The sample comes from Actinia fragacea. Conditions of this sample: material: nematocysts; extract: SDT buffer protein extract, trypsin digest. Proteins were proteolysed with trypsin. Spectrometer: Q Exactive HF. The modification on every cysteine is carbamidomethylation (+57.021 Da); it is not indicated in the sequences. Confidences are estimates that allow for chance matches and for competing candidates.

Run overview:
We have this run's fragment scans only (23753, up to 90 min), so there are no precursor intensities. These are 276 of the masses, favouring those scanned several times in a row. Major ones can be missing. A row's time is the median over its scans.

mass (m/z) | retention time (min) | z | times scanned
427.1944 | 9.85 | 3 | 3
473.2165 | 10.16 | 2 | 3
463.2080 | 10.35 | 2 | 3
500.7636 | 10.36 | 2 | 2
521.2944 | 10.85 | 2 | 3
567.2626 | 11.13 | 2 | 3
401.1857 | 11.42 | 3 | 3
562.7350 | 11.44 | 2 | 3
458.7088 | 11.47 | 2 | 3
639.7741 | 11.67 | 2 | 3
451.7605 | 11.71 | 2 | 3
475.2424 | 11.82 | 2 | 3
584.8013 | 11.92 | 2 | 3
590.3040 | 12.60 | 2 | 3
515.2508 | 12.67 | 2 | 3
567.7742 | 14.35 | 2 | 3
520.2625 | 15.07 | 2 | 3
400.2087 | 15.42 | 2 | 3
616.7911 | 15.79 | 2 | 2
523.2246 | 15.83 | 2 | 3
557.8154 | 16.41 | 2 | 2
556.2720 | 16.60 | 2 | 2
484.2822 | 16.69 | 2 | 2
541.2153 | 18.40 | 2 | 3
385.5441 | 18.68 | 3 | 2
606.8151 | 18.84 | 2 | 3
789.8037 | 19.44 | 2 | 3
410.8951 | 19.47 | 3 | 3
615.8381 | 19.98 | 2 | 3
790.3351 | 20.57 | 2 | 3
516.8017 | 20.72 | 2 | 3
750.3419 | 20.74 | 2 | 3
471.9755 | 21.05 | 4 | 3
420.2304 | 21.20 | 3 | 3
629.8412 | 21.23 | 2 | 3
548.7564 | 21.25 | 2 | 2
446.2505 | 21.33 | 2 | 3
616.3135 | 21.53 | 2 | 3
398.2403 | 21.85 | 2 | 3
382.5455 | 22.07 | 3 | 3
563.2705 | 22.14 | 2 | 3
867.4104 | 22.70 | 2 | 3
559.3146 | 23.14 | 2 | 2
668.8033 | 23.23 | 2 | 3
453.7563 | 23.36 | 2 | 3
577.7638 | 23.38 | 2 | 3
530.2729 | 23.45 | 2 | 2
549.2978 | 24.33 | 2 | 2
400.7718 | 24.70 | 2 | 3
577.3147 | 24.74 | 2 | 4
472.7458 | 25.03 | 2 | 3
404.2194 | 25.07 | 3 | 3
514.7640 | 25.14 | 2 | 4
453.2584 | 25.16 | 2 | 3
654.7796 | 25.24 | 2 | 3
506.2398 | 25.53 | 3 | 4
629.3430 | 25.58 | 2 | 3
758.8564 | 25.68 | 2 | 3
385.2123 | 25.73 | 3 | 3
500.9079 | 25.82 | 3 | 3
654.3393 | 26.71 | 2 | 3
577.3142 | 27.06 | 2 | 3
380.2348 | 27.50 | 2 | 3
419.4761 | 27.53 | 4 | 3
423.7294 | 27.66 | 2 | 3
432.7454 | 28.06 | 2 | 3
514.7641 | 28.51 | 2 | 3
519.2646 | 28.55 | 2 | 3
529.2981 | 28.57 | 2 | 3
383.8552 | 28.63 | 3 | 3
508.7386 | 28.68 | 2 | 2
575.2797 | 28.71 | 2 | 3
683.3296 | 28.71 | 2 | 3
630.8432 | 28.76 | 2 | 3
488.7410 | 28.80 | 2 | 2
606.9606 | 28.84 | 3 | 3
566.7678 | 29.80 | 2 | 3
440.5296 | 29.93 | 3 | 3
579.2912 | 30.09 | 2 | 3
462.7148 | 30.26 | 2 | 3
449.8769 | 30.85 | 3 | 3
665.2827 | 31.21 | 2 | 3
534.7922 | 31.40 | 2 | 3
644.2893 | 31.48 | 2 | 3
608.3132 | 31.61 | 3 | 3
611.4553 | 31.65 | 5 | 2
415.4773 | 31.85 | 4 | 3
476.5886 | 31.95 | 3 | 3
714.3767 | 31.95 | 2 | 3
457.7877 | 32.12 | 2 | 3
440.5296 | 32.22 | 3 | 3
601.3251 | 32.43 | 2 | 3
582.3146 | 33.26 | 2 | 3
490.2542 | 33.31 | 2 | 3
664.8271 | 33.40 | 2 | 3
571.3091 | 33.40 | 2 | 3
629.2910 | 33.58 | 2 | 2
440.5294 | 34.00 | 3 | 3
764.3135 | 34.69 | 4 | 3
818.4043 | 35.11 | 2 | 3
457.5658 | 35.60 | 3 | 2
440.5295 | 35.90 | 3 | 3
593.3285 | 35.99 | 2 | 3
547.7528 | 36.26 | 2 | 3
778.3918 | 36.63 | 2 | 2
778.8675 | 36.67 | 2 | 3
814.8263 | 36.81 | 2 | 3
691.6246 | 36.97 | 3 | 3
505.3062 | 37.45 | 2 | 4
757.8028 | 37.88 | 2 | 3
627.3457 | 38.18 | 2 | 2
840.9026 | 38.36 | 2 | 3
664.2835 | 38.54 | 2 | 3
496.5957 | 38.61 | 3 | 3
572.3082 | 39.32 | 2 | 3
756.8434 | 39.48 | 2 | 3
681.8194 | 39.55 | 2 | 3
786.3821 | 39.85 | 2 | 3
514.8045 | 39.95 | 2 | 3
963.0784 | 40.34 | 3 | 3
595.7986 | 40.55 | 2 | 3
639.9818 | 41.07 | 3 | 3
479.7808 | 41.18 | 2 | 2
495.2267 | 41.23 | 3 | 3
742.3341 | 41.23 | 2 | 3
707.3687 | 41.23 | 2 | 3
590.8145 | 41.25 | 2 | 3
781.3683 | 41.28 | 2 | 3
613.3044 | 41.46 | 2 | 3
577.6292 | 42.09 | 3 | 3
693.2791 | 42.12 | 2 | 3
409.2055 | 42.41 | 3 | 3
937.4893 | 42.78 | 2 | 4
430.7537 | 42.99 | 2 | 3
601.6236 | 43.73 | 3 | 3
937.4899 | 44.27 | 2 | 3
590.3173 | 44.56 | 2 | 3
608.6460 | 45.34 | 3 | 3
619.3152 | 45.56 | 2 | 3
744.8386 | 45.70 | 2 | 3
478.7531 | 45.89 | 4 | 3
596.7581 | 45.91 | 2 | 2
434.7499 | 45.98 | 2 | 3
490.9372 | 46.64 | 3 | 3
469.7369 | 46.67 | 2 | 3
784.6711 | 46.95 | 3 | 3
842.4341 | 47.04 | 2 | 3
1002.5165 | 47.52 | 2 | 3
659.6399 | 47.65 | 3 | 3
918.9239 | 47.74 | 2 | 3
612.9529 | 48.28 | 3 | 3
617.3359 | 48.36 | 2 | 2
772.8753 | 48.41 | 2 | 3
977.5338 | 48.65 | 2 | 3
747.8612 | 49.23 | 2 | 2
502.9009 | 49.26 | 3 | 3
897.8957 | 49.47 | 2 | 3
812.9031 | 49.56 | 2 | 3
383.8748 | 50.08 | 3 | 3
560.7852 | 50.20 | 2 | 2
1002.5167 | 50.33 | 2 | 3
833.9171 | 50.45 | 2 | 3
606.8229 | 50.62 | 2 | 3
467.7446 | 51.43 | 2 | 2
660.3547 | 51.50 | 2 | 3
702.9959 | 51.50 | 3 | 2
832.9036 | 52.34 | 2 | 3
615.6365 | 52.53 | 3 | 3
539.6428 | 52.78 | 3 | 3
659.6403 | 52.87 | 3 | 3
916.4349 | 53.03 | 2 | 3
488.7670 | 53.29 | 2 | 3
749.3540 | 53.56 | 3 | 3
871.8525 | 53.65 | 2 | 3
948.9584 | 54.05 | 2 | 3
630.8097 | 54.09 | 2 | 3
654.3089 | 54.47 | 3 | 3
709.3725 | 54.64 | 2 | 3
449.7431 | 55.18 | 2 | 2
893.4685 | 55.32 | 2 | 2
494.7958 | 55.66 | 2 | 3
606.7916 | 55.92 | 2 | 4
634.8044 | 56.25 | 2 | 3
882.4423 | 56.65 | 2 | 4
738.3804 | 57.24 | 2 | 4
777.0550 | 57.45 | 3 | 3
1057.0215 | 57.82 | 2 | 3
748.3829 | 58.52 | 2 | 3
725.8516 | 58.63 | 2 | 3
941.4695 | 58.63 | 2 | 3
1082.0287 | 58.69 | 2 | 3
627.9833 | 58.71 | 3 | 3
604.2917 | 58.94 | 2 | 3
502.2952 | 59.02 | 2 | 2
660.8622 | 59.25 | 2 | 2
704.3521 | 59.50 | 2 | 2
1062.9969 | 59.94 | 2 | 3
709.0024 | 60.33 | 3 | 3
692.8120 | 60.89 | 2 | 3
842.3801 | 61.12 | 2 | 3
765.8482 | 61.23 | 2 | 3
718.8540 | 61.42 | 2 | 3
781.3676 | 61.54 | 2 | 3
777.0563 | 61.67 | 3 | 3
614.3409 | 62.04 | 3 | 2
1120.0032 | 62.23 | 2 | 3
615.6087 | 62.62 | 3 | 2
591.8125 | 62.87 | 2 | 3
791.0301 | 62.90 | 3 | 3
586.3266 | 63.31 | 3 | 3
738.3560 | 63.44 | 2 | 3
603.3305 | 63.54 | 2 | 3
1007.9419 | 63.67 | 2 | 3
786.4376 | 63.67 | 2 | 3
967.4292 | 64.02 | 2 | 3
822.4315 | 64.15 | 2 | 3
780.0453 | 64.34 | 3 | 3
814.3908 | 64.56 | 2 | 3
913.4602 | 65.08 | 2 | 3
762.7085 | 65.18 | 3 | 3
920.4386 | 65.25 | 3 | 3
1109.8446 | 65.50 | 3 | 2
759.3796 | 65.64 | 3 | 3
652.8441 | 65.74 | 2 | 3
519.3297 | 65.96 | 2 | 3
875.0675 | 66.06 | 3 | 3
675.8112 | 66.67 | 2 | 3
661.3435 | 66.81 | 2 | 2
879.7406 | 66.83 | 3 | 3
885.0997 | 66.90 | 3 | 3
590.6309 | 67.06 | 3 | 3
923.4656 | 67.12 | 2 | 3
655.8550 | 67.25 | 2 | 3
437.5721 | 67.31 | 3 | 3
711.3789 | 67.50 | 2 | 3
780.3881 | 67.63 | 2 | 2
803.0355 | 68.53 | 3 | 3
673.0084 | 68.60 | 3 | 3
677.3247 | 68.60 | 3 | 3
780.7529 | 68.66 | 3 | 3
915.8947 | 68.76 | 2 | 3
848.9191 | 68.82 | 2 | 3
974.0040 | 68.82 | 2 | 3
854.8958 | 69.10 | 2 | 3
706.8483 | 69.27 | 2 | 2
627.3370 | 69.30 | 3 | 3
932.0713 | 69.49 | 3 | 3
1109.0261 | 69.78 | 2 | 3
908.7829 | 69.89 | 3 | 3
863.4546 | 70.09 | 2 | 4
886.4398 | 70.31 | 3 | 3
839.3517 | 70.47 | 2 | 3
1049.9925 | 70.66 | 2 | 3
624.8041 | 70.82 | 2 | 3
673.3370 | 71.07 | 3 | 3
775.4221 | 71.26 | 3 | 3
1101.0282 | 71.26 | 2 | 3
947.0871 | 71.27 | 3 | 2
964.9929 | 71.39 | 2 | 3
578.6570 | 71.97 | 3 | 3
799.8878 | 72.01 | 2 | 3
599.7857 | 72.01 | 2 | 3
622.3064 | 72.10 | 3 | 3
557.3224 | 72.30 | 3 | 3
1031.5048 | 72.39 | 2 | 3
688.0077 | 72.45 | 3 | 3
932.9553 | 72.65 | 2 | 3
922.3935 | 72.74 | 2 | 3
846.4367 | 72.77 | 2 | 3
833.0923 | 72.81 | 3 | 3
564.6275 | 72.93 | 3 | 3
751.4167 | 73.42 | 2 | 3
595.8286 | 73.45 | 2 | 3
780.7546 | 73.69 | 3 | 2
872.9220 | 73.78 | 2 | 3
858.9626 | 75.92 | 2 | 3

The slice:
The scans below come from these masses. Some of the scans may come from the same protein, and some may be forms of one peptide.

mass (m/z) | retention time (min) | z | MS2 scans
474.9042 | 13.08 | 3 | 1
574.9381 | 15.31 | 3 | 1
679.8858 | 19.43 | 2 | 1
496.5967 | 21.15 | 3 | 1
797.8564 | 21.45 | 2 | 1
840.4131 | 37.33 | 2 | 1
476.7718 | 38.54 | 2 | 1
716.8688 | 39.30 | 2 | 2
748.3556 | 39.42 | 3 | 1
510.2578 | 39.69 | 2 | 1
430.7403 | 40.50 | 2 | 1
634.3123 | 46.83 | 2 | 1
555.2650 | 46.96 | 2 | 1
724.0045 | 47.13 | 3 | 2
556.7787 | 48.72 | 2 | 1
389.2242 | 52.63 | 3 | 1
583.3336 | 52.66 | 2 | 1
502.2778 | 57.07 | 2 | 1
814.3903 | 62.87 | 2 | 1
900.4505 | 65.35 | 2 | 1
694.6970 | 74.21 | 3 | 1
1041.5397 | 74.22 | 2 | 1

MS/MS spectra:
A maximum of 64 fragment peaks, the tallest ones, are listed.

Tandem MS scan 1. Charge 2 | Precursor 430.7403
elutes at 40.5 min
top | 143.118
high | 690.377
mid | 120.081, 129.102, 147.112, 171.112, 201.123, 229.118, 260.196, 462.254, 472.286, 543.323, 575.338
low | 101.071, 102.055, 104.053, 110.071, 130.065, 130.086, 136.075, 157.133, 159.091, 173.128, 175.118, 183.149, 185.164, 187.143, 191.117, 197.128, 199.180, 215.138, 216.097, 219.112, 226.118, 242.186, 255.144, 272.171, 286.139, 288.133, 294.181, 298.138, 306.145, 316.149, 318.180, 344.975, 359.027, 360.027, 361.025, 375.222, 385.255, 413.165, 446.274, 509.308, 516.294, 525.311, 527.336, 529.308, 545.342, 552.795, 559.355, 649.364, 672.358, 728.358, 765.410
Possible identities:
- GLDISDIK (0.99)
Fragment annotation:
* 147.11 = y(1)
* 260.20 = y(2)
* 375.22 = y(3)
* 462.25 = y(4)
* 575.34 = y(5)
* 171.11 = b(2)
* 286.14 = b(3)
* 129.10 = y(1)-H2O
* 130.09 = y(1)-NH3
* 242.19 = y(2)-H2O
* 672.36 = y(6)-H2O
* 143.12 = a(2)
* 173.13 = int(IS-CO)
* 201.12 = int(IS)
* 229.12 = int(LD)
* 298.14 = int(DIS-H2O)
* 316.15 = int(DIS)
Further peaks fit a co-eluting peptide: AVFASLPR [z=2] - y(1) 175.12, y(2) 272.17, b(3) 318.18, y(3) 385.26, y(4) 472.29, y(5) 543.32

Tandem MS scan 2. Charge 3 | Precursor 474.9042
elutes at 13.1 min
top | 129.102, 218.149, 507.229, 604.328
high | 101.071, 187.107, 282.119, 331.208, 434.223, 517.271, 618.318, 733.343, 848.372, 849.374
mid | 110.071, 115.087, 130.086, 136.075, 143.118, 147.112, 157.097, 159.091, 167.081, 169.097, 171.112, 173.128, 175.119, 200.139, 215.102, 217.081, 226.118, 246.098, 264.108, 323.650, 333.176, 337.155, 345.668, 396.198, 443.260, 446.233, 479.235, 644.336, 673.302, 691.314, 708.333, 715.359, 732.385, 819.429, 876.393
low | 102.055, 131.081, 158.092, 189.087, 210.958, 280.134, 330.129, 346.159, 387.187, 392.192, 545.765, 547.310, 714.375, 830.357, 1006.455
Possible identities:
- GSHPQPSQGITDAK (0.99)
Fragment annotation:
* 147.11 = y(1)
* 218.15 = y(2)
* 333.18 = y(3)
* 434.22 = y(4)
* 547.31 = y(5)
* 604.33 = y(6)
* 732.39 = y(7)
* 282.12 = b(3)
* 507.23 = b(5)
* 691.31 = b(7)
* 346.16 = b(7)++
* 876.39 = b(9)
* 545.77 = b(11)++
* 129.10 = y(1)-H2O
* 130.09 = y(1)-NH3
* 200.14 = y(2)-H2O
* 714.38 = y(7)-H2O
* 715.36 = y(7)-NH3
* 264.11 = b(3)-H2O
* 673.30 = b(7)-H2O
* 337.16 = b(7)-H2O++
* 479.24 = a(5)
* 143.12 = int(GI-CO)
* 171.11 = int(GI)
* 189.09 = int(TD-CO)
* 217.08 = int(TD)
* 226.12 = int(PQ)
* 387.19 = int(GITD)
* 101.07 = imm(Q)
* 110.07 = imm(H)
Further peaks fit a co-eluting peptide: VDDTADGVR [z=2] - y(1) 175.12, b(2) 215.10, b(3) 330.13, y(3) 331.21, y(4) 446.23, y(5) 517.27, y(6) 618.32, y(7) 733.34, y(8) 848.37

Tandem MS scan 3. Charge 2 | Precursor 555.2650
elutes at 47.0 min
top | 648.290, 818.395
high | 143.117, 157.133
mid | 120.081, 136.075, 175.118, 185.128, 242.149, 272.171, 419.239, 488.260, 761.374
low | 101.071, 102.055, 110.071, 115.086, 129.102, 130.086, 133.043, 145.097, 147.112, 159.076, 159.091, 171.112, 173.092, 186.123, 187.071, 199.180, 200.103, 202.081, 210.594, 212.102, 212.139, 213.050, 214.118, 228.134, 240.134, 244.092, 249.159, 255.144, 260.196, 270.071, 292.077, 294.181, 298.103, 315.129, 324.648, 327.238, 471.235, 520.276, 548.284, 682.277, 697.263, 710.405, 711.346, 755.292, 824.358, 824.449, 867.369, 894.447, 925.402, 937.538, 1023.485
Possible identities: no reliable match

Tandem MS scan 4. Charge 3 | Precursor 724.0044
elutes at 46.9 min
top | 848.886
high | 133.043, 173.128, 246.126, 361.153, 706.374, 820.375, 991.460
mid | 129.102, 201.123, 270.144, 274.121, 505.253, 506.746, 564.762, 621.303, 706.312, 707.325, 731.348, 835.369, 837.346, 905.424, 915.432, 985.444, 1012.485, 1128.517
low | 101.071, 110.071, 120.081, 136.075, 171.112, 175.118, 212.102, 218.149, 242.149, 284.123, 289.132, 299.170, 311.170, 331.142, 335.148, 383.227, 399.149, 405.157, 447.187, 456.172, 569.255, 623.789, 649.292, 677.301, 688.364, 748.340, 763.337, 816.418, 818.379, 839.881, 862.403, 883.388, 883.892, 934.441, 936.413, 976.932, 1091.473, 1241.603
Possible identities: not identified

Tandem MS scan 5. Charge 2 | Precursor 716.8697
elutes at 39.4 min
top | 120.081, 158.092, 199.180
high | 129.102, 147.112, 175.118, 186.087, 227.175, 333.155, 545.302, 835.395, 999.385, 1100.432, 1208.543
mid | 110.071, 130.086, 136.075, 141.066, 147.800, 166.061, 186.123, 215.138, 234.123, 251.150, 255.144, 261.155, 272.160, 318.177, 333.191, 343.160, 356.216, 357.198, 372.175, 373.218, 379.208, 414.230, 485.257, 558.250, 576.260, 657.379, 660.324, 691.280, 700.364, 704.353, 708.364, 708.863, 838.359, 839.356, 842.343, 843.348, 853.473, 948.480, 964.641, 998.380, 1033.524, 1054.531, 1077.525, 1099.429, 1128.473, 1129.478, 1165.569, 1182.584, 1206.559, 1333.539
Possible identities:
- LLEEIMGEKENK (0.99)
Fragment annotation:
* 147.11 = y(1)
* 261.16 = y(2)
* 704.35 = y(6)
* 835.40 = y(7)
* 948.48 = y(8)
* 1077.53 = y(9)
* 1206.56 = y(10)
* 660.32 = y(11)++
* 227.18 = b(2)
* 356.22 = b(3)
* 485.26 = b(4)
* 129.10 = y(1)-H2O
* 130.09 = y(1)-NH3
* 199.18 = a(2)
* 708.36 = prec-NH3++
* 372.18 = int(LEE)
* 708.86 = prec-NH3++ isotope
Further peaks fit a co-eluting peptide: NAFTCFDEEGGGK [z=2] - b(2) 186.09, y(4) 318.18, b(3) 333.16, y(6) 576.26, y(8) 838.36, y(9) 998.38, y(10) 1099.43

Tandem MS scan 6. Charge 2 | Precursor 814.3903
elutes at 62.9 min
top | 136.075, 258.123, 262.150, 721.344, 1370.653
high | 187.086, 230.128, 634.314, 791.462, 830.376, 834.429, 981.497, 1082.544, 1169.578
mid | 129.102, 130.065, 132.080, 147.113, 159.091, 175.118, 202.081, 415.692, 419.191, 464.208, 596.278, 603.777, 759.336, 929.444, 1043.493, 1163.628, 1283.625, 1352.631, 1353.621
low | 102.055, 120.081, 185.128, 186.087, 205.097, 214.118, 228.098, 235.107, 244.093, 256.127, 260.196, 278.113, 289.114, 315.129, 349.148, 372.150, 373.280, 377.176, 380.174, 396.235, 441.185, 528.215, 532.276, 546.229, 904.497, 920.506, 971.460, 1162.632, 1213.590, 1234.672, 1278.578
Possible identities:
- AWSNSTFLSGLSDSR (0.99)
Fragment annotation:
* 175.12 = y(1)
* 262.15 = y(2)
* 377.18 = y(3)
* 464.21 = y(4)
* 634.31 = y(6)
* 721.34 = y(7)
* 834.43 = y(8)
* 981.50 = y(9)
* 1082.54 = y(10)
* 1169.58 = y(11)
* 1283.63 = y(12)
* 1370.65 = y(13)
* 258.12 = b(2)
* 546.23 = b(5)
* 1352.63 = y(13)-H2O
* 1353.62 = y(13)-NH3
* 441.19 = b(4)-H2O
* 528.22 = b(5)-H2O
* 230.13 = a(2)
* 202.08 = int(SN)
* 289.11 = int(SNS)
* 120.08 = imm(F)
* 159.09 = imm(W)
Further peaks fit a co-eluting peptide: HTGSNVYAVNYALEEPGTYILK [z=3] - y(1) 147.11, y(2) 260.20, y(3) 373.28, b(6) 596.28, b(7) 759.34, y(7) 791.46, b(8) 830.38, y(8) 920.51, b(9) 929.44, b(10) 1043.49, y(10) 1162.63

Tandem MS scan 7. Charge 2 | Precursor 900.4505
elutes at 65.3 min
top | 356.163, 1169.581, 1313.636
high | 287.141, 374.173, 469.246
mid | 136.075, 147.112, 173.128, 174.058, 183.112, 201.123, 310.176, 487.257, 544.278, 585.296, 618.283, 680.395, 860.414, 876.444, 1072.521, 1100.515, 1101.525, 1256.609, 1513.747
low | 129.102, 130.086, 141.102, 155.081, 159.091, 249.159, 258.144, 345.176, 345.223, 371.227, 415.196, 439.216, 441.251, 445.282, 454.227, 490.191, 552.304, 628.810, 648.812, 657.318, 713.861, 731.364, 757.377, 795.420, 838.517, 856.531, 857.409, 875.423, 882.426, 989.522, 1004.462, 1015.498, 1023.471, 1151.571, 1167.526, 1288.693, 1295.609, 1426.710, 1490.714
Possible identities:
- [Acetyl]-MISIGSPGGYDKLEYK (0.99)
Fragment annotation:
* 147.11 = y(1)
* 310.18 = y(2)
* 439.22 = y(3)
* 552.30 = y(4)
* 680.40 = y(5)
* 795.42 = y(6)
* 1015.50 = y(8)
* 1072.52 = y(9)
* 1169.58 = y(10)
* 585.30 = y(10)++
* 1256.61 = y(11)
* 628.81 = y(11)++
* 1313.64 = y(12)
* 657.32 = y(12)++
* 1426.71 = y(13)
* 713.86 = y(13)++
* 1513.75 = y(14)
* 757.38 = y(14)++
* 174.06 = b(1)
* 287.14 = b(2)
* 374.17 = b(3)
* 487.26 = b(4)
* 544.28 = b(5)
* 1490.71 = b(14)
* 129.10 = y(1)-H2O
* 130.09 = y(1)-NH3
* 1151.57 = y(10)-H2O
* 648.81 = y(12)-NH3++
* 356.16 = b(3)-H2O
* 469.25 = b(4)-H2O
* 155.08 = int(PG)
* 173.13 = int(IS-CO)
* 183.11 = int(IS-H2O)
* 201.12 = int(IS)
* 258.14 = int(SIG)
* 345.18 = int(SIGS)
* 371.23 = int(KLE)
* 490.19 = int(PGGYD)
* 618.28 = int(PGGYDK)
* 136.08 = imm(Y)

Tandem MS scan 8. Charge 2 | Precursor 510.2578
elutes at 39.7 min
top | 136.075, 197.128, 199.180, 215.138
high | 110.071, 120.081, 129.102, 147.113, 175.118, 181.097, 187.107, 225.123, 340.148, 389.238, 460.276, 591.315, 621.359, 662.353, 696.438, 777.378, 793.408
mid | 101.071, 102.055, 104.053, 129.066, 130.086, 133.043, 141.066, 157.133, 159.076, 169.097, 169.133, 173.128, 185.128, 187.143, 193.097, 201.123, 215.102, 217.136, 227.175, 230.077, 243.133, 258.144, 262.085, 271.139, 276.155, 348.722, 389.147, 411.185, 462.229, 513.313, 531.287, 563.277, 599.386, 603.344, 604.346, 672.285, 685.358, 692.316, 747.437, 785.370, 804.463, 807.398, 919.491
Possible identities:
- ELDAMALEK (0.99)
Fragment annotation:
* 147.11 = y(1)
* 276.16 = y(2)
* 389.24 = y(3)
* 460.28 = y(4)
* 591.32 = y(5)
* 662.35 = y(6)
* 777.38 = y(7)
* 243.13 = b(2)
* 129.10 = y(1)-H2O
* 130.09 = y(1)-NH3
* 258.14 = y(2)-H2O
* 225.12 = b(2)-H2O
* 340.15 = b(3)-H2O
* 411.19 = b(4)-H2O
* 102.06 = a(1)
* 215.14 = a(2)
* 389.15 = int(DAMA)
* 104.05 = imm(M)

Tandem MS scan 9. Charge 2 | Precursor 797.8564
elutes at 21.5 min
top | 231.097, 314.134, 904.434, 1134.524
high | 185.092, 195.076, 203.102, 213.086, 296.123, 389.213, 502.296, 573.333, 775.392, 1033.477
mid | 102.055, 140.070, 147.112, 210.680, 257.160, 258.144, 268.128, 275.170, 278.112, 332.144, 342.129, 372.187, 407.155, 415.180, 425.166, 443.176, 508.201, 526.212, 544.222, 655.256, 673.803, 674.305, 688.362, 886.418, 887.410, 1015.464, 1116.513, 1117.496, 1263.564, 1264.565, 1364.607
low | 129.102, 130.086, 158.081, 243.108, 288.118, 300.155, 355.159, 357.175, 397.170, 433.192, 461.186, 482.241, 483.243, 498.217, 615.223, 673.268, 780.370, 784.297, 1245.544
Possible identities:
- ETTETEESDALNQK (0.99)
Fragment annotation:
* 147.11 = y(1)
* 275.17 = y(2)
* 389.21 = y(3)
* 502.30 = y(4)
* 573.33 = y(5)
* 688.36 = y(6)
* 775.39 = y(7)
* 904.43 = y(8)
* 1033.48 = y(9)
* 1134.52 = y(10)
* 1263.56 = y(11)
* 1364.61 = y(12)
* 231.10 = b(2)
* 332.14 = b(3)
* 461.19 = b(4)
* 129.10 = y(1)-H2O
* 130.09 = y(1)-NH3
* 257.16 = y(2)-H2O
* 258.14 = y(2)-NH3
* 372.19 = y(3)-NH3
* 886.42 = y(8)-H2O
* 887.41 = y(8)-NH3
* 1015.46 = y(9)-H2O
* 1116.51 = y(10)-H2O
* 1117.50 = y(10)-NH3
* 673.80 = y(12)-H2O++
* 213.09 = b(2)-H2O
* 314.13 = b(3)-H2O
* 443.18 = b(4)-H2O
* 544.22 = b(5)-H2O
* 673.27 = b(6)-H2O
* 102.06 = a(1)
* 203.10 = a(2)
* 433.19 = a(4)
* 243.11 = int(NQ)
* 300.16 = int(DAL)
* 674.31 = y(12)-H2O++ isotope
* 1264.57 = y(11) isotope

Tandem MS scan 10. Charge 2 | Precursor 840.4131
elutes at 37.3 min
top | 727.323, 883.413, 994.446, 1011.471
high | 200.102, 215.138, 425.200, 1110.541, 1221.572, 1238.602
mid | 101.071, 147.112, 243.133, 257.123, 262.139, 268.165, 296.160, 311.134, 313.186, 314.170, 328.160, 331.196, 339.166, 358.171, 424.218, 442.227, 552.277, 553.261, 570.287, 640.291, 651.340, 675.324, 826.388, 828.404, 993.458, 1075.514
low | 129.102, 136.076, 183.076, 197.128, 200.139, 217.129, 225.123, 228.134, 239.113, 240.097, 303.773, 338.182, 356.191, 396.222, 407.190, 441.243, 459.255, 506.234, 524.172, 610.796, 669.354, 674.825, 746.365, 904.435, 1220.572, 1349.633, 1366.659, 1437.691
Possible identities:
- ELAQQVQGVSSQYDK (0.99)
Fragment annotation:
* 147.11 = y(1)
* 262.14 = y(2)
* 425.20 = y(3)
* 553.26 = y(4)
* 640.29 = y(5)
* 727.32 = y(6)
* 826.39 = y(7)
* 883.41 = y(8)
* 1011.47 = y(9)
* 506.23 = y(9)++
* 1110.54 = y(10)
* 1238.60 = y(11)
* 1366.66 = y(12)
* 1437.69 = y(13)
* 243.13 = b(2)
* 314.17 = b(3)
* 442.23 = b(4)
* 570.29 = b(5)
* 669.35 = b(6)
* 129.10 = y(1)-H2O
* 407.19 = y(3)-H2O
* 993.46 = y(9)-H2O
* 994.45 = y(9)-NH3
* 1221.57 = y(11)-NH3
* 610.80 = y(11)-H2O++
* 1349.63 = y(12)-NH3
* 674.83 = y(12)-H2O++
* 675.32 = y(12)-NH3++
* 225.12 = b(2)-H2O
* 296.16 = b(3)-H2O
* 424.22 = b(4)-H2O
* 552.28 = b(5)-H2O
* 651.34 = b(6)-H2O
* 215.14 = a(2)
* 200.10 = int(AQ)
* 200.14 = int(QV-CO)
* 228.13 = int(QV)
* 257.12 = int(QQ)
* 313.19 = int(LAQ)
* 328.16 = int(AQQ)
* 356.19 = int(QQV)
* 441.24 = int(LAQQ)
* 101.07 = imm(Q)
* 136.08 = imm(Y)

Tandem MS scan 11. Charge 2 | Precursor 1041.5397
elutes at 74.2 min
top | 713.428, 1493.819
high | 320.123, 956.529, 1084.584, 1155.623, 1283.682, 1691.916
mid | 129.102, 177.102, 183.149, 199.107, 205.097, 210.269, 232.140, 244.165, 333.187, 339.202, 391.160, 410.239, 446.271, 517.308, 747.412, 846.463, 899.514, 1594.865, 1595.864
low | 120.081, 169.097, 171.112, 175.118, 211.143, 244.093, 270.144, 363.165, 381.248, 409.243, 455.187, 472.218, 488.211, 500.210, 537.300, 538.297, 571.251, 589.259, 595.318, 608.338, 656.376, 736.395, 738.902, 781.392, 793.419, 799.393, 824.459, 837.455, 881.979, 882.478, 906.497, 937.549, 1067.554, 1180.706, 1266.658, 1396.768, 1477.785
Possible identities:
- GFDAPTPIQAQGWPVALTGR (0.99)
Fragment annotation:
* 175.12 = y(1)
* 232.14 = y(2)
* 333.19 = y(3)
* 446.27 = y(4)
* 517.31 = y(5)
* 713.43 = y(7)
* 899.51 = y(8)
* 956.53 = y(9)
* 1084.58 = y(10)
* 1155.62 = y(11)
* 1283.68 = y(12)
* 1396.77 = y(13)
* 1493.82 = y(14)
* 747.41 = y(14)++
* 1594.87 = y(15)
* 1691.92 = y(16)
* 846.46 = y(16)++
* 881.98 = y(17)++
* 205.10 = b(2)
* 320.12 = b(3)
* 391.16 = b(4)
* 488.21 = b(5)
* 589.26 = b(6)
* 799.39 = b(8)
* 882.48 = y(8)-NH3
* 1067.55 = y(10)-NH3
* 1266.66 = y(12)-NH3
* 738.90 = y(14)-NH3++
* 837.46 = y(16)-H2O++
* 571.25 = b(6)-H2O
* 781.39 = b(8)-H2O
* 177.10 = a(2)
* 363.17 = a(4)
* 169.10 = int(AP)
* 171.11 = int(VA)
* 183.15 = int(PI-CO)
* 199.11 = int(PT)
* 211.14 = int(PI)
* 270.14 = int(APT)
* 339.20 = int(PIQ)
* 381.25 = int(PVAL)
* 409.24 = int(PTPI)
* 410.24 = int(PIQA)
* 537.30 = int(PTPIQ)
* 538.30 = int(PIQAQ)
* 595.32 = int(PIQAQG)
* 608.34 = int(PTPIQA)
* 120.08 = imm(F)
* 1595.86 = y(15) isotope

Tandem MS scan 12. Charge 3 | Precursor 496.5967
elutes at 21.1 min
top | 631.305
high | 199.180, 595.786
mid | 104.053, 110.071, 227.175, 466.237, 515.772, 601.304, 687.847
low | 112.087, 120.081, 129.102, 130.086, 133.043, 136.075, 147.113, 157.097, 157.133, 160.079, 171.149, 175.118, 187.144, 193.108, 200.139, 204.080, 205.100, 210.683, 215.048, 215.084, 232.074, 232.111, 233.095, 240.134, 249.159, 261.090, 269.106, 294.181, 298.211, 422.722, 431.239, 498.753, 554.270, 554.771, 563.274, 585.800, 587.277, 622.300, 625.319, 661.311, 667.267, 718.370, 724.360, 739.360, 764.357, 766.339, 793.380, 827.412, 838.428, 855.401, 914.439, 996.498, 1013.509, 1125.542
Possible identities:
- LLACVSSRPGQSGR (0.99)
Fragment annotation:
* 175.12 = y(1)
* 601.30 = y(6)
* 422.72 = y(8)++
* 466.24 = y(9)++
* 515.77 = y(10)++
* 595.79 = y(11)++
* 631.31 = y(12)++
* 687.85 = y(13)++
* 227.18 = b(2)
* 298.21 = b(3)
* 827.41 = y(8)-NH3
* 914.44 = y(9)-NH3
* 1013.51 = y(10)-NH3
* 587.28 = y(11)-NH3++
* 622.30 = y(12)-H2O++
* 199.18 = a(2)
* 204.08 = int(AC-CO)
* 232.07 = int(AC)
* 112.09 = imm(R-NH3)
* 133.04 = imm(C(cam))

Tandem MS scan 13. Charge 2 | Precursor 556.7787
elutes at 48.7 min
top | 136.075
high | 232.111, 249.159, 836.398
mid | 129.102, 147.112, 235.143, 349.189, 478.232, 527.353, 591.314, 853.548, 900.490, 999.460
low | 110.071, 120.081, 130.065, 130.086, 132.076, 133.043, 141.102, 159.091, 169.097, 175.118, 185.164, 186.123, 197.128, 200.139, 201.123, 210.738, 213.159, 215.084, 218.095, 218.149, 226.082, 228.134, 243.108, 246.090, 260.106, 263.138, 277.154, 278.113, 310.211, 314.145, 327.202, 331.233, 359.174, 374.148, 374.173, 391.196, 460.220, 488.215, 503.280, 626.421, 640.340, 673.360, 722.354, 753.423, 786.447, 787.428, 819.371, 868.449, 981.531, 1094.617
Possible identities:
- LYNMIEMAK (0.99)
Fragment annotation:
* 147.11 = y(1)
* 218.15 = y(2)
* 349.19 = y(3)
* 478.23 = y(4)
* 591.31 = y(5)
* 722.35 = y(6)
* 836.40 = y(7)
* 999.46 = y(8)
* 277.15 = b(2)
* 391.20 = b(3)
* 129.10 = y(1)-H2O
* 130.09 = y(1)-NH3
* 200.14 = y(2)-H2O
* 201.12 = y(2)-NH3
* 460.22 = y(4)-H2O
* 819.37 = y(7)-NH3
* 374.17 = b(3)-NH3
* 249.16 = a(2)
* 218.10 = int(NM-CO)
* 246.09 = int(NM)
* 278.11 = int(YN)
* 359.17 = int(NMI)
* 488.22 = int(NMIE)
* 136.08 = imm(Y)
Further peaks fit a co-eluting peptide: CVNIVPVIAK [z=2] - b(2) 260.11, y(3) 331.23, b(3) 374.15, y(5) 527.35, y(6) 626.42, y(8) 853.55

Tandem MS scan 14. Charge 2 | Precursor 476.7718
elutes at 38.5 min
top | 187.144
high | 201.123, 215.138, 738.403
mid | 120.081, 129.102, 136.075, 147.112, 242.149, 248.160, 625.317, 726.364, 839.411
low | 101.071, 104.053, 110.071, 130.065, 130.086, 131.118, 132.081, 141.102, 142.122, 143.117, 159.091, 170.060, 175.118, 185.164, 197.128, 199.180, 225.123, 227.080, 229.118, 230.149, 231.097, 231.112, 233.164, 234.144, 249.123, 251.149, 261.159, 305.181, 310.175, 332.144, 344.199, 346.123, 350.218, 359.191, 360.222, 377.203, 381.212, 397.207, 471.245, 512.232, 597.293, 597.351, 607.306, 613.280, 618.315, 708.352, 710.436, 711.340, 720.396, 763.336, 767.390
Possible identities:
- TLIFTETK (0.99)
Fragment annotation:
* 147.11 = y(1)
* 248.16 = y(2)
* 377.20 = y(3)
* 625.32 = y(5)
* 738.40 = y(6)
* 215.14 = b(2)
* 129.10 = y(1)-H2O
* 130.09 = y(1)-NH3
* 230.15 = y(2)-H2O
* 359.19 = y(3)-H2O
* 231.11 = y(4)-NH3++
* 607.31 = y(5)-H2O
* 720.40 = y(6)-H2O
* 197.13 = b(2)-H2O
* 187.14 = a(2)
* 231.10 = int(TE)
* 233.16 = int(IF-CO)
* 249.12 = int(FT)
* 261.16 = int(IF)
* 332.14 = int(TET)
* 120.08 = imm(F)

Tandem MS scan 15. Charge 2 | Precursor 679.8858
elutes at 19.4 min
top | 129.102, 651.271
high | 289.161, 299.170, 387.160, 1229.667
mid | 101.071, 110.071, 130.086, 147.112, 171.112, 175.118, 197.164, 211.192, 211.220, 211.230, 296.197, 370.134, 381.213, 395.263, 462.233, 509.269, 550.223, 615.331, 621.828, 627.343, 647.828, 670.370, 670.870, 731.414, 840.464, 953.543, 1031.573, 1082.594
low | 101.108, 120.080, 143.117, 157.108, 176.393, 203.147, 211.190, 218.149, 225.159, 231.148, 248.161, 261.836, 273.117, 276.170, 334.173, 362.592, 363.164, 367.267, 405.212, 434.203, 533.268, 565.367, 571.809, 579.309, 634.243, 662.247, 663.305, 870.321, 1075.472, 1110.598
Possible identities:
- KFELGRPPANTK picked at isotope +1 (0.99)
Fragment annotation:
* 147.11 = y(1)
* 248.16 = y(2)
* 627.34 = y(6)
* 840.46 = y(8)
* 953.54 = y(9)
* 1082.59 = y(10)
* 1229.67 = y(11)
* 615.33 = y(11)++
* 276.17 = b(2)
* 405.21 = b(3)
* 731.41 = b(6)
* 1110.60 = b(10)
* 129.10 = y(1)-H2O
* 130.09 = y(1)-NH3
* 101.11 = a(1)
* 670.37 = prec-H2O++
* 670.87 = prec-NH3++
* 120.08 = imm(F)

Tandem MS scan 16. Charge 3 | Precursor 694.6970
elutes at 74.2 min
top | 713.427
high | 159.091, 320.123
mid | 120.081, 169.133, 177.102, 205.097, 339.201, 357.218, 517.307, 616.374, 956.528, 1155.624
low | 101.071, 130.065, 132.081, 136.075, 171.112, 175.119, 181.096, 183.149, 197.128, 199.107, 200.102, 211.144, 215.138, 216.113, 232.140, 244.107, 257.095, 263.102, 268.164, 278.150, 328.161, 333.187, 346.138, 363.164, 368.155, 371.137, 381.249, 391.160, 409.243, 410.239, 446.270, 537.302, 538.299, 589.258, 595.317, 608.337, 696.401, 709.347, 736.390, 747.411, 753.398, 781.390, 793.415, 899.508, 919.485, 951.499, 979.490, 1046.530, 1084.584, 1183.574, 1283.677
The same neutral mass as scan 11, at another charge and at about the same time. The peaks in common include that scan's y(5), y(7), y(8), y(9), y(10), y(11), y(12) and y(14)++.
Possible identities:
- GFDAPTPIQAQGWPVALTGR (0.99)
Fragment annotation:
* 175.12 = y(1)
* 232.14 = y(2)
* 333.19 = y(3)
* 446.27 = y(4)
* 517.31 = y(5)
* 616.37 = y(6)
* 713.43 = y(7)
* 357.22 = y(7)++
* 899.51 = y(8)
* 956.53 = y(9)
* 1084.58 = y(10)
* 1155.62 = y(11)
* 1283.68 = y(12)
* 747.41 = y(14)++
* 205.10 = b(2)
* 320.12 = b(3)
* 391.16 = b(4)
* 589.26 = b(6)
* 1183.57 = b(12)
* 696.40 = y(7)-NH3
* 781.39 = b(8)-H2O
* 177.10 = a(2)
* 363.16 = a(4)
* 169.13 = int(PV-CO)
* 171.11 = int(VA)
* 181.10 = int(PT-H2O)
* 183.15 = int(PI-CO)
* 197.13 = int(PV)
* 199.11 = int(PT)
* 200.10 = int(QA)
* 211.14 = int(PI)
* 215.14 = int(LT)
* 216.11 = int(GW-CO)
* 244.11 = int(GW)
* 263.10 = int(FD)
* 268.16 = int(PVA)
* 328.16 = int(QAQ)
* 339.20 = int(PIQ)
* 381.25 = int(PVAL)
* 409.24 = int(PTPI)
* 410.24 = int(PIQA)
* 537.30 = int(PTPIQ)
* 538.30 = int(PIQAQ)
* 595.32 = int(PIQAQG)
* 608.34 = int(PTPIQA)
* 101.07 = imm(Q)
* 120.08 = imm(F)
* 159.09 = imm(W)

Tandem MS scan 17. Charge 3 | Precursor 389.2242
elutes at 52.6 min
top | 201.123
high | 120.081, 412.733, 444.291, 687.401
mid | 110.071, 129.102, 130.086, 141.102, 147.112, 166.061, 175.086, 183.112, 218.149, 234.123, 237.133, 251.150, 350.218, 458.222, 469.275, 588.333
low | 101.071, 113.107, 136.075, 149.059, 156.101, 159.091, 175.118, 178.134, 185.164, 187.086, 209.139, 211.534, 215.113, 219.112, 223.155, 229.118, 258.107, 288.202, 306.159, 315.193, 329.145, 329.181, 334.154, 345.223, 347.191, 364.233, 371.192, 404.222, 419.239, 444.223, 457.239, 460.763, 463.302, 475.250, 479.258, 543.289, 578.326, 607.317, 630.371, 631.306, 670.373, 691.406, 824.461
Possible identities:
- DLIHVLQEAK (0.99)
Fragment annotation:
* 147.11 = y(1)
* 218.15 = y(2)
* 347.19 = y(3)
* 475.25 = y(4)
* 588.33 = y(5)
* 687.40 = y(6)
* 824.46 = y(7)
* 412.73 = y(7)++
* 469.28 = y(8)++
* 229.12 = b(2)
* 479.26 = b(4)
* 578.33 = b(5)
* 691.41 = b(6)
* 129.10 = y(1)-H2O
* 130.09 = y(1)-NH3
* 329.18 = y(3)-H2O
* 457.24 = y(4)-H2O
* 458.22 = y(4)-NH3
* 670.37 = y(6)-NH3
* 404.22 = y(7)-NH3++
* 460.76 = y(8)-NH3++
* 201.12 = a(2)
* 209.14 = int(HV-CO)
* 223.16 = int(IH-CO)
* 237.13 = int(HV)
* 251.15 = int(IH)
* 258.11 = int(QE)
* 329.15 = int(QEA)
* 350.22 = int(IHV)
* 364.23 = int(LIH)
* 371.19 = int(LQE)
* 463.30 = int(LIHV)
* 101.07 = imm(Q)
* 110.07 = imm(H)

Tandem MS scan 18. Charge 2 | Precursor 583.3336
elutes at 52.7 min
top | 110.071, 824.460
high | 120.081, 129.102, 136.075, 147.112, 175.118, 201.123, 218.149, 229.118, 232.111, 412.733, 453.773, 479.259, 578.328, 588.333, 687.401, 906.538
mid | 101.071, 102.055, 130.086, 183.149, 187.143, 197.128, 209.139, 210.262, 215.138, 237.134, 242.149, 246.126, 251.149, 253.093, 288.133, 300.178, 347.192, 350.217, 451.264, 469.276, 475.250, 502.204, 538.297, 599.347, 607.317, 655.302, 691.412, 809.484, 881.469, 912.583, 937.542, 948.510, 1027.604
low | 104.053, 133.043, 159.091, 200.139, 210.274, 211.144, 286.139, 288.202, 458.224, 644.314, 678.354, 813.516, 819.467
The same neutral mass as scan 17, at another charge and at about the same time. The peaks in common include scan 17's y(2), y(3), y(4), y(5), y(6), y(7), y(7)++ and y(8)++.
Possible identities:
- DLIHVLQEAK (0.99)
Fragment annotation:
* 147.11 = y(1)
* 218.15 = y(2)
* 347.19 = y(3)
* 475.25 = y(4)
* 588.33 = y(5)
* 687.40 = y(6)
* 824.46 = y(7)
* 412.73 = y(7)++
* 937.54 = y(8)
* 469.28 = y(8)++
* 229.12 = b(2)
* 479.26 = b(4)
* 578.33 = b(5)
* 691.41 = b(6)
* 819.47 = b(7)
* 948.51 = b(8)
* 129.10 = y(1)-H2O
* 130.09 = y(1)-NH3
* 200.14 = y(2)-H2O
* 458.22 = y(4)-NH3
* 201.12 = a(2)
* 451.26 = a(4)
* 209.14 = int(HV-CO)
* 237.13 = int(HV)
* 242.15 = int(LQ)
* 251.15 = int(IH)
* 350.22 = int(IHV)
* 101.07 = imm(Q)
* 102.06 = imm(E)
* 110.07 = imm(H)

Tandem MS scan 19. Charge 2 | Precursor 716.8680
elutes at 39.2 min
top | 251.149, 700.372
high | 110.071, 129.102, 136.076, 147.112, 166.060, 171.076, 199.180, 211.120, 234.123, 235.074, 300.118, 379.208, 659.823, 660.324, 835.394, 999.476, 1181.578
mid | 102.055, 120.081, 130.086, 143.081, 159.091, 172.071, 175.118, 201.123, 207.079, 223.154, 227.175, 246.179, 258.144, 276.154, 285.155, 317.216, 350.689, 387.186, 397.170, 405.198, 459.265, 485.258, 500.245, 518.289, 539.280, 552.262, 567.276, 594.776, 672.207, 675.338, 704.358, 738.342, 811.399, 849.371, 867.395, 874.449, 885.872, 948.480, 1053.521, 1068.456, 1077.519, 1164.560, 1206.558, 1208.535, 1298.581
Same precursor as scan 5 and at about the same time. The peaks in common include that scan's b(4), y(1), y(6), y(7), y(8), y(9), y(10) and y(11)++.
Possible identities:
- LLEEIMGEKENK (0.95)
- LLEEIMGEKNEK (0.05)
The order of two neighbouring residues is in doubt.
Fragment annotation (best match):
* 147.11 = y(1)
* 518.29 = y(4)
* 704.36 = y(6)
* 835.39 = y(7)
* 948.48 = y(8)
* 1077.52 = y(9)
* 1206.56 = y(10)
* 660.32 = y(11)++
* 227.18 = b(2)
* 485.26 = b(4)
* 129.10 = y(1)-H2O
* 130.09 = y(1)-NH3
* 594.78 = y(10)-H2O++
* 199.18 = a(2)
* 102.06 = imm(E)

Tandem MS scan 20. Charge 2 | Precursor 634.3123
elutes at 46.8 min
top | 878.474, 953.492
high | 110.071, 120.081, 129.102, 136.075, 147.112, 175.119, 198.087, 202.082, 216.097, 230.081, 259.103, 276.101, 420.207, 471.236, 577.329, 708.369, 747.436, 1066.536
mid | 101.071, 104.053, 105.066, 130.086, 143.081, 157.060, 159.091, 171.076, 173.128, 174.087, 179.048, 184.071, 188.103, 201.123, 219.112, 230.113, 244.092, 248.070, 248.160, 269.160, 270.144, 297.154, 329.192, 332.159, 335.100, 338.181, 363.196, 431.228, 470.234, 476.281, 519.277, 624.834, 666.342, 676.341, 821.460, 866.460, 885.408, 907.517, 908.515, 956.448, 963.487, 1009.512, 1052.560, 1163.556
Possible identities:
- NSGMGLMTITSR (0.99)
Fragment annotation:
* 175.12 = y(1)
* 363.20 = y(3)
* 476.28 = y(4)
* 577.33 = y(5)
* 708.37 = y(6)
* 821.46 = y(7)
* 878.47 = y(8)
* 1009.51 = y(9)
* 1066.54 = y(10)
* 202.08 = b(2)
* 259.10 = b(3)
* 431.23 = y(8)-NH3++
* 184.07 = b(2)-H2O
* 174.09 = a(2)
* 276.10 = int(SGM)
* 104.05 = imm(M)

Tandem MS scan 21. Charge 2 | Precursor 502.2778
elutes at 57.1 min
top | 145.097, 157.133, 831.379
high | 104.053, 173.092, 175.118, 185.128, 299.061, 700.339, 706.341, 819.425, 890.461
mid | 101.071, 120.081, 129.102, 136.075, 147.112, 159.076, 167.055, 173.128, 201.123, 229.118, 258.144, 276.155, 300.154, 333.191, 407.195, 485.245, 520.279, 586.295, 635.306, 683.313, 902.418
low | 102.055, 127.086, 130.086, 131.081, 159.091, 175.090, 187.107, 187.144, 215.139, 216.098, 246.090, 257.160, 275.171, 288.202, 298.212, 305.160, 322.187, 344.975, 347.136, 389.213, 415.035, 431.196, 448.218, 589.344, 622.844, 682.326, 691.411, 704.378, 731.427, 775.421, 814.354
Possible identities:
- LAIADLMEK (0.99)
Fragment annotation:
* 147.11 = y(1)
* 276.16 = y(2)
* 407.20 = y(3)
* 520.28 = y(4)
* 635.31 = y(5)
* 706.34 = y(6)
* 819.43 = y(7)
* 890.46 = y(8)
* 185.13 = b(2)
* 298.21 = b(3)
* 129.10 = y(1)-H2O
* 130.09 = y(1)-NH3
* 258.14 = y(2)-H2O
* 157.13 = a(2)
* 300.15 = int(IAD)
* 431.20 = int(ADLM)
* 102.06 = imm(E)
* 104.05 = imm(M)

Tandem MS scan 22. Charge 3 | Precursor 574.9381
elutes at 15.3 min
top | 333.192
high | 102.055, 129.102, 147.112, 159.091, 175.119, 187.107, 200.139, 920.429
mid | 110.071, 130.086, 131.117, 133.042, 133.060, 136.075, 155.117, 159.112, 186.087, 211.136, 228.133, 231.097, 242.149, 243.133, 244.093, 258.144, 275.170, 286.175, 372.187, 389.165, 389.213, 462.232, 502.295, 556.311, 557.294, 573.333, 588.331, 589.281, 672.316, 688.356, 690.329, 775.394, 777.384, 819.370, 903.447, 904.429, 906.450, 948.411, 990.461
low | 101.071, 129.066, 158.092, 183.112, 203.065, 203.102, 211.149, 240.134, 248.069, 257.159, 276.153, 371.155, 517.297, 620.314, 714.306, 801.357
Compared with scan 9, this peptide measures about 128.09 Da heavier. Recurring here: scan 9's y(1), y(2), y(3), y(4), y(5), y(6), y(7) and y(8). Moved by the same mass: scan 9's b(4) to 589.28 (b(5) here).
Possible identities:
- KETTETEESDALNQK (0.99)
Fragment annotation:
* 147.11 = y(1)
* 275.17 = y(2)
* 389.21 = y(3)
* 502.30 = y(4)
* 573.33 = y(5)
* 688.36 = y(6)
* 775.39 = y(7)
* 904.43 = y(8)
* 258.14 = b(2)
* 589.28 = b(5)
* 690.33 = b(6)
* 819.37 = b(7)
* 948.41 = b(8)
* 129.10 = y(1)-H2O
* 130.09 = y(1)-NH3
* 257.16 = y(2)-H2O
* 372.19 = y(3)-NH3
* 556.31 = y(5)-NH3
* 240.13 = b(2)-H2O
* 672.32 = b(6)-H2O
* 801.36 = b(7)-H2O
* 101.07 = imm(Q)
* 102.06 = imm(E)

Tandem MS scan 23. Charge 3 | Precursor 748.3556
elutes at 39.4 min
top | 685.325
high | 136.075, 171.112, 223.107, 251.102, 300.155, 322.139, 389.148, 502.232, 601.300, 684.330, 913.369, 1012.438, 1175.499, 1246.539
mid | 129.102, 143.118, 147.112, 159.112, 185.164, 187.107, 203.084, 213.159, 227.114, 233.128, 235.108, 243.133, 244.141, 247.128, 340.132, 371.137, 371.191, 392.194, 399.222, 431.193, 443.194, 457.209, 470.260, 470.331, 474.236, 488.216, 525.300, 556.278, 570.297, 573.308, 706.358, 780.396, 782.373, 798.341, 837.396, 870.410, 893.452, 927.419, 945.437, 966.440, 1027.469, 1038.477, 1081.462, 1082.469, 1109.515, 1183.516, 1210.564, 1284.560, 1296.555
Possible identities: unassigned

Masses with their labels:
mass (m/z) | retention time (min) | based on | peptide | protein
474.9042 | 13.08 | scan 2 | GSHPQPSQGITDAK | Pancreatic secretory granule membrane major glycoprotein GP2-like (A0A6P8IFQ9)
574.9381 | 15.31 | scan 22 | KETTETEESDALNQK | 40S ribosomal protein S8 (A0A6P8IUU3)
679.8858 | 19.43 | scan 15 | KFELGRPPANTK picked at isotope +1 | 40S ribosomal protein S8 (A0A6P8IUU3)
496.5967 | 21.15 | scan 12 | LLACVSSRPGQSGR | 40S ribosomal protein S8 (A0A6P8IUU3)
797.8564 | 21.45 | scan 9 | ETTETEESDALNQK | 40S ribosomal protein S8 (A0A6P8IUU3)
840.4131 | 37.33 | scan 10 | ELAQQVQGVSSQYDK | RNA helicase (A0A6P8H4Y0)
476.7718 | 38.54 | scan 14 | TLIFTETK | RNA helicase (A0A6P8H4Y0)
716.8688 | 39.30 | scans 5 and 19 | LLEEIMGEKENK | RNA helicase (A0A6P8H4Y0)
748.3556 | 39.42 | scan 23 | unlabelled | -
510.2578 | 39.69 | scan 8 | ELDAMALEK | Probable S-adenosylmethionine-dependent methyltransferase At5g37990 (A0A6P8JE39)
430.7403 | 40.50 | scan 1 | GLDISDIK | RNA helicase (A0A6P8H4Y0)
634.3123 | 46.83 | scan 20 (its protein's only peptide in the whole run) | NSGMGLMTITSR | Solute carrier family 22 member 15-like (A0A6P8HU58) (rests on one peptide)
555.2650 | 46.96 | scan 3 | unlabelled | -
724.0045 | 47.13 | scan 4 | unlabelled | -
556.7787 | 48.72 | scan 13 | LYNMIEMAK | RNA helicase (A0A6P8H4Y0)
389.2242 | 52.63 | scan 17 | DLIHVLQEAK | RNA helicase (A0A6P8H4Y0)
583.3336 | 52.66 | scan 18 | DLIHVLQEAK | RNA helicase (A0A6P8H4Y0)
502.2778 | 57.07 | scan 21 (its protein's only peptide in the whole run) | LAIADLMEK | Arginine kinase-like (A0A6P8J6I9) (rests on one peptide)
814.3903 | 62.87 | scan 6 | AWSNSTFLSGLSDSR | Probable S-adenosylmethionine-dependent methyltransferase At5g37990 (A0A6P8JE39)
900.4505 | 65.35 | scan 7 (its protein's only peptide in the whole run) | [Acetyl]-MISIGSPGGYDKLEYK | Synaptic vesicle membrane protein VAT-1 homolog (A0A6P8IS12) (rests on one peptide)
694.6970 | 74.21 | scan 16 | GFDAPTPIQAQGWPVALTGR | RNA helicase (A0A6P8H4Y0)
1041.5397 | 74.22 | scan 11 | GFDAPTPIQAQGWPVALTGR | RNA helicase (A0A6P8H4Y0)

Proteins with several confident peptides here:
- Scans 1, 5, 10, 11, 13, 14, 16, 17, 18 and 19: 7 peptides of RNA helicase (LOC116288721, A0A6P8H4Y0, Actinia tenebrosa). These scans cover residues 161-180, 226-240, 380-399, 452-459, 503-512 and 519-527 of its 708 residues.
- Scans 6 and 8: 2 peptides of Probable S-adenosylmethionine-dependent methyltransferase At5g37990 (LOC116308440, A0A6P8JE39, Actinia tenebrosa). These scans cover residues 44-52 and 322-336 of its 386 residues.
- Scans 9, 12, 15 and 22: 4 peptides of 40S ribosomal protein S8 (LOC116305119, A0A6P8IUU3, Actinia tenebrosa). These scans cover residues 26-37, 129-143 and 174-187 of its 211 residues.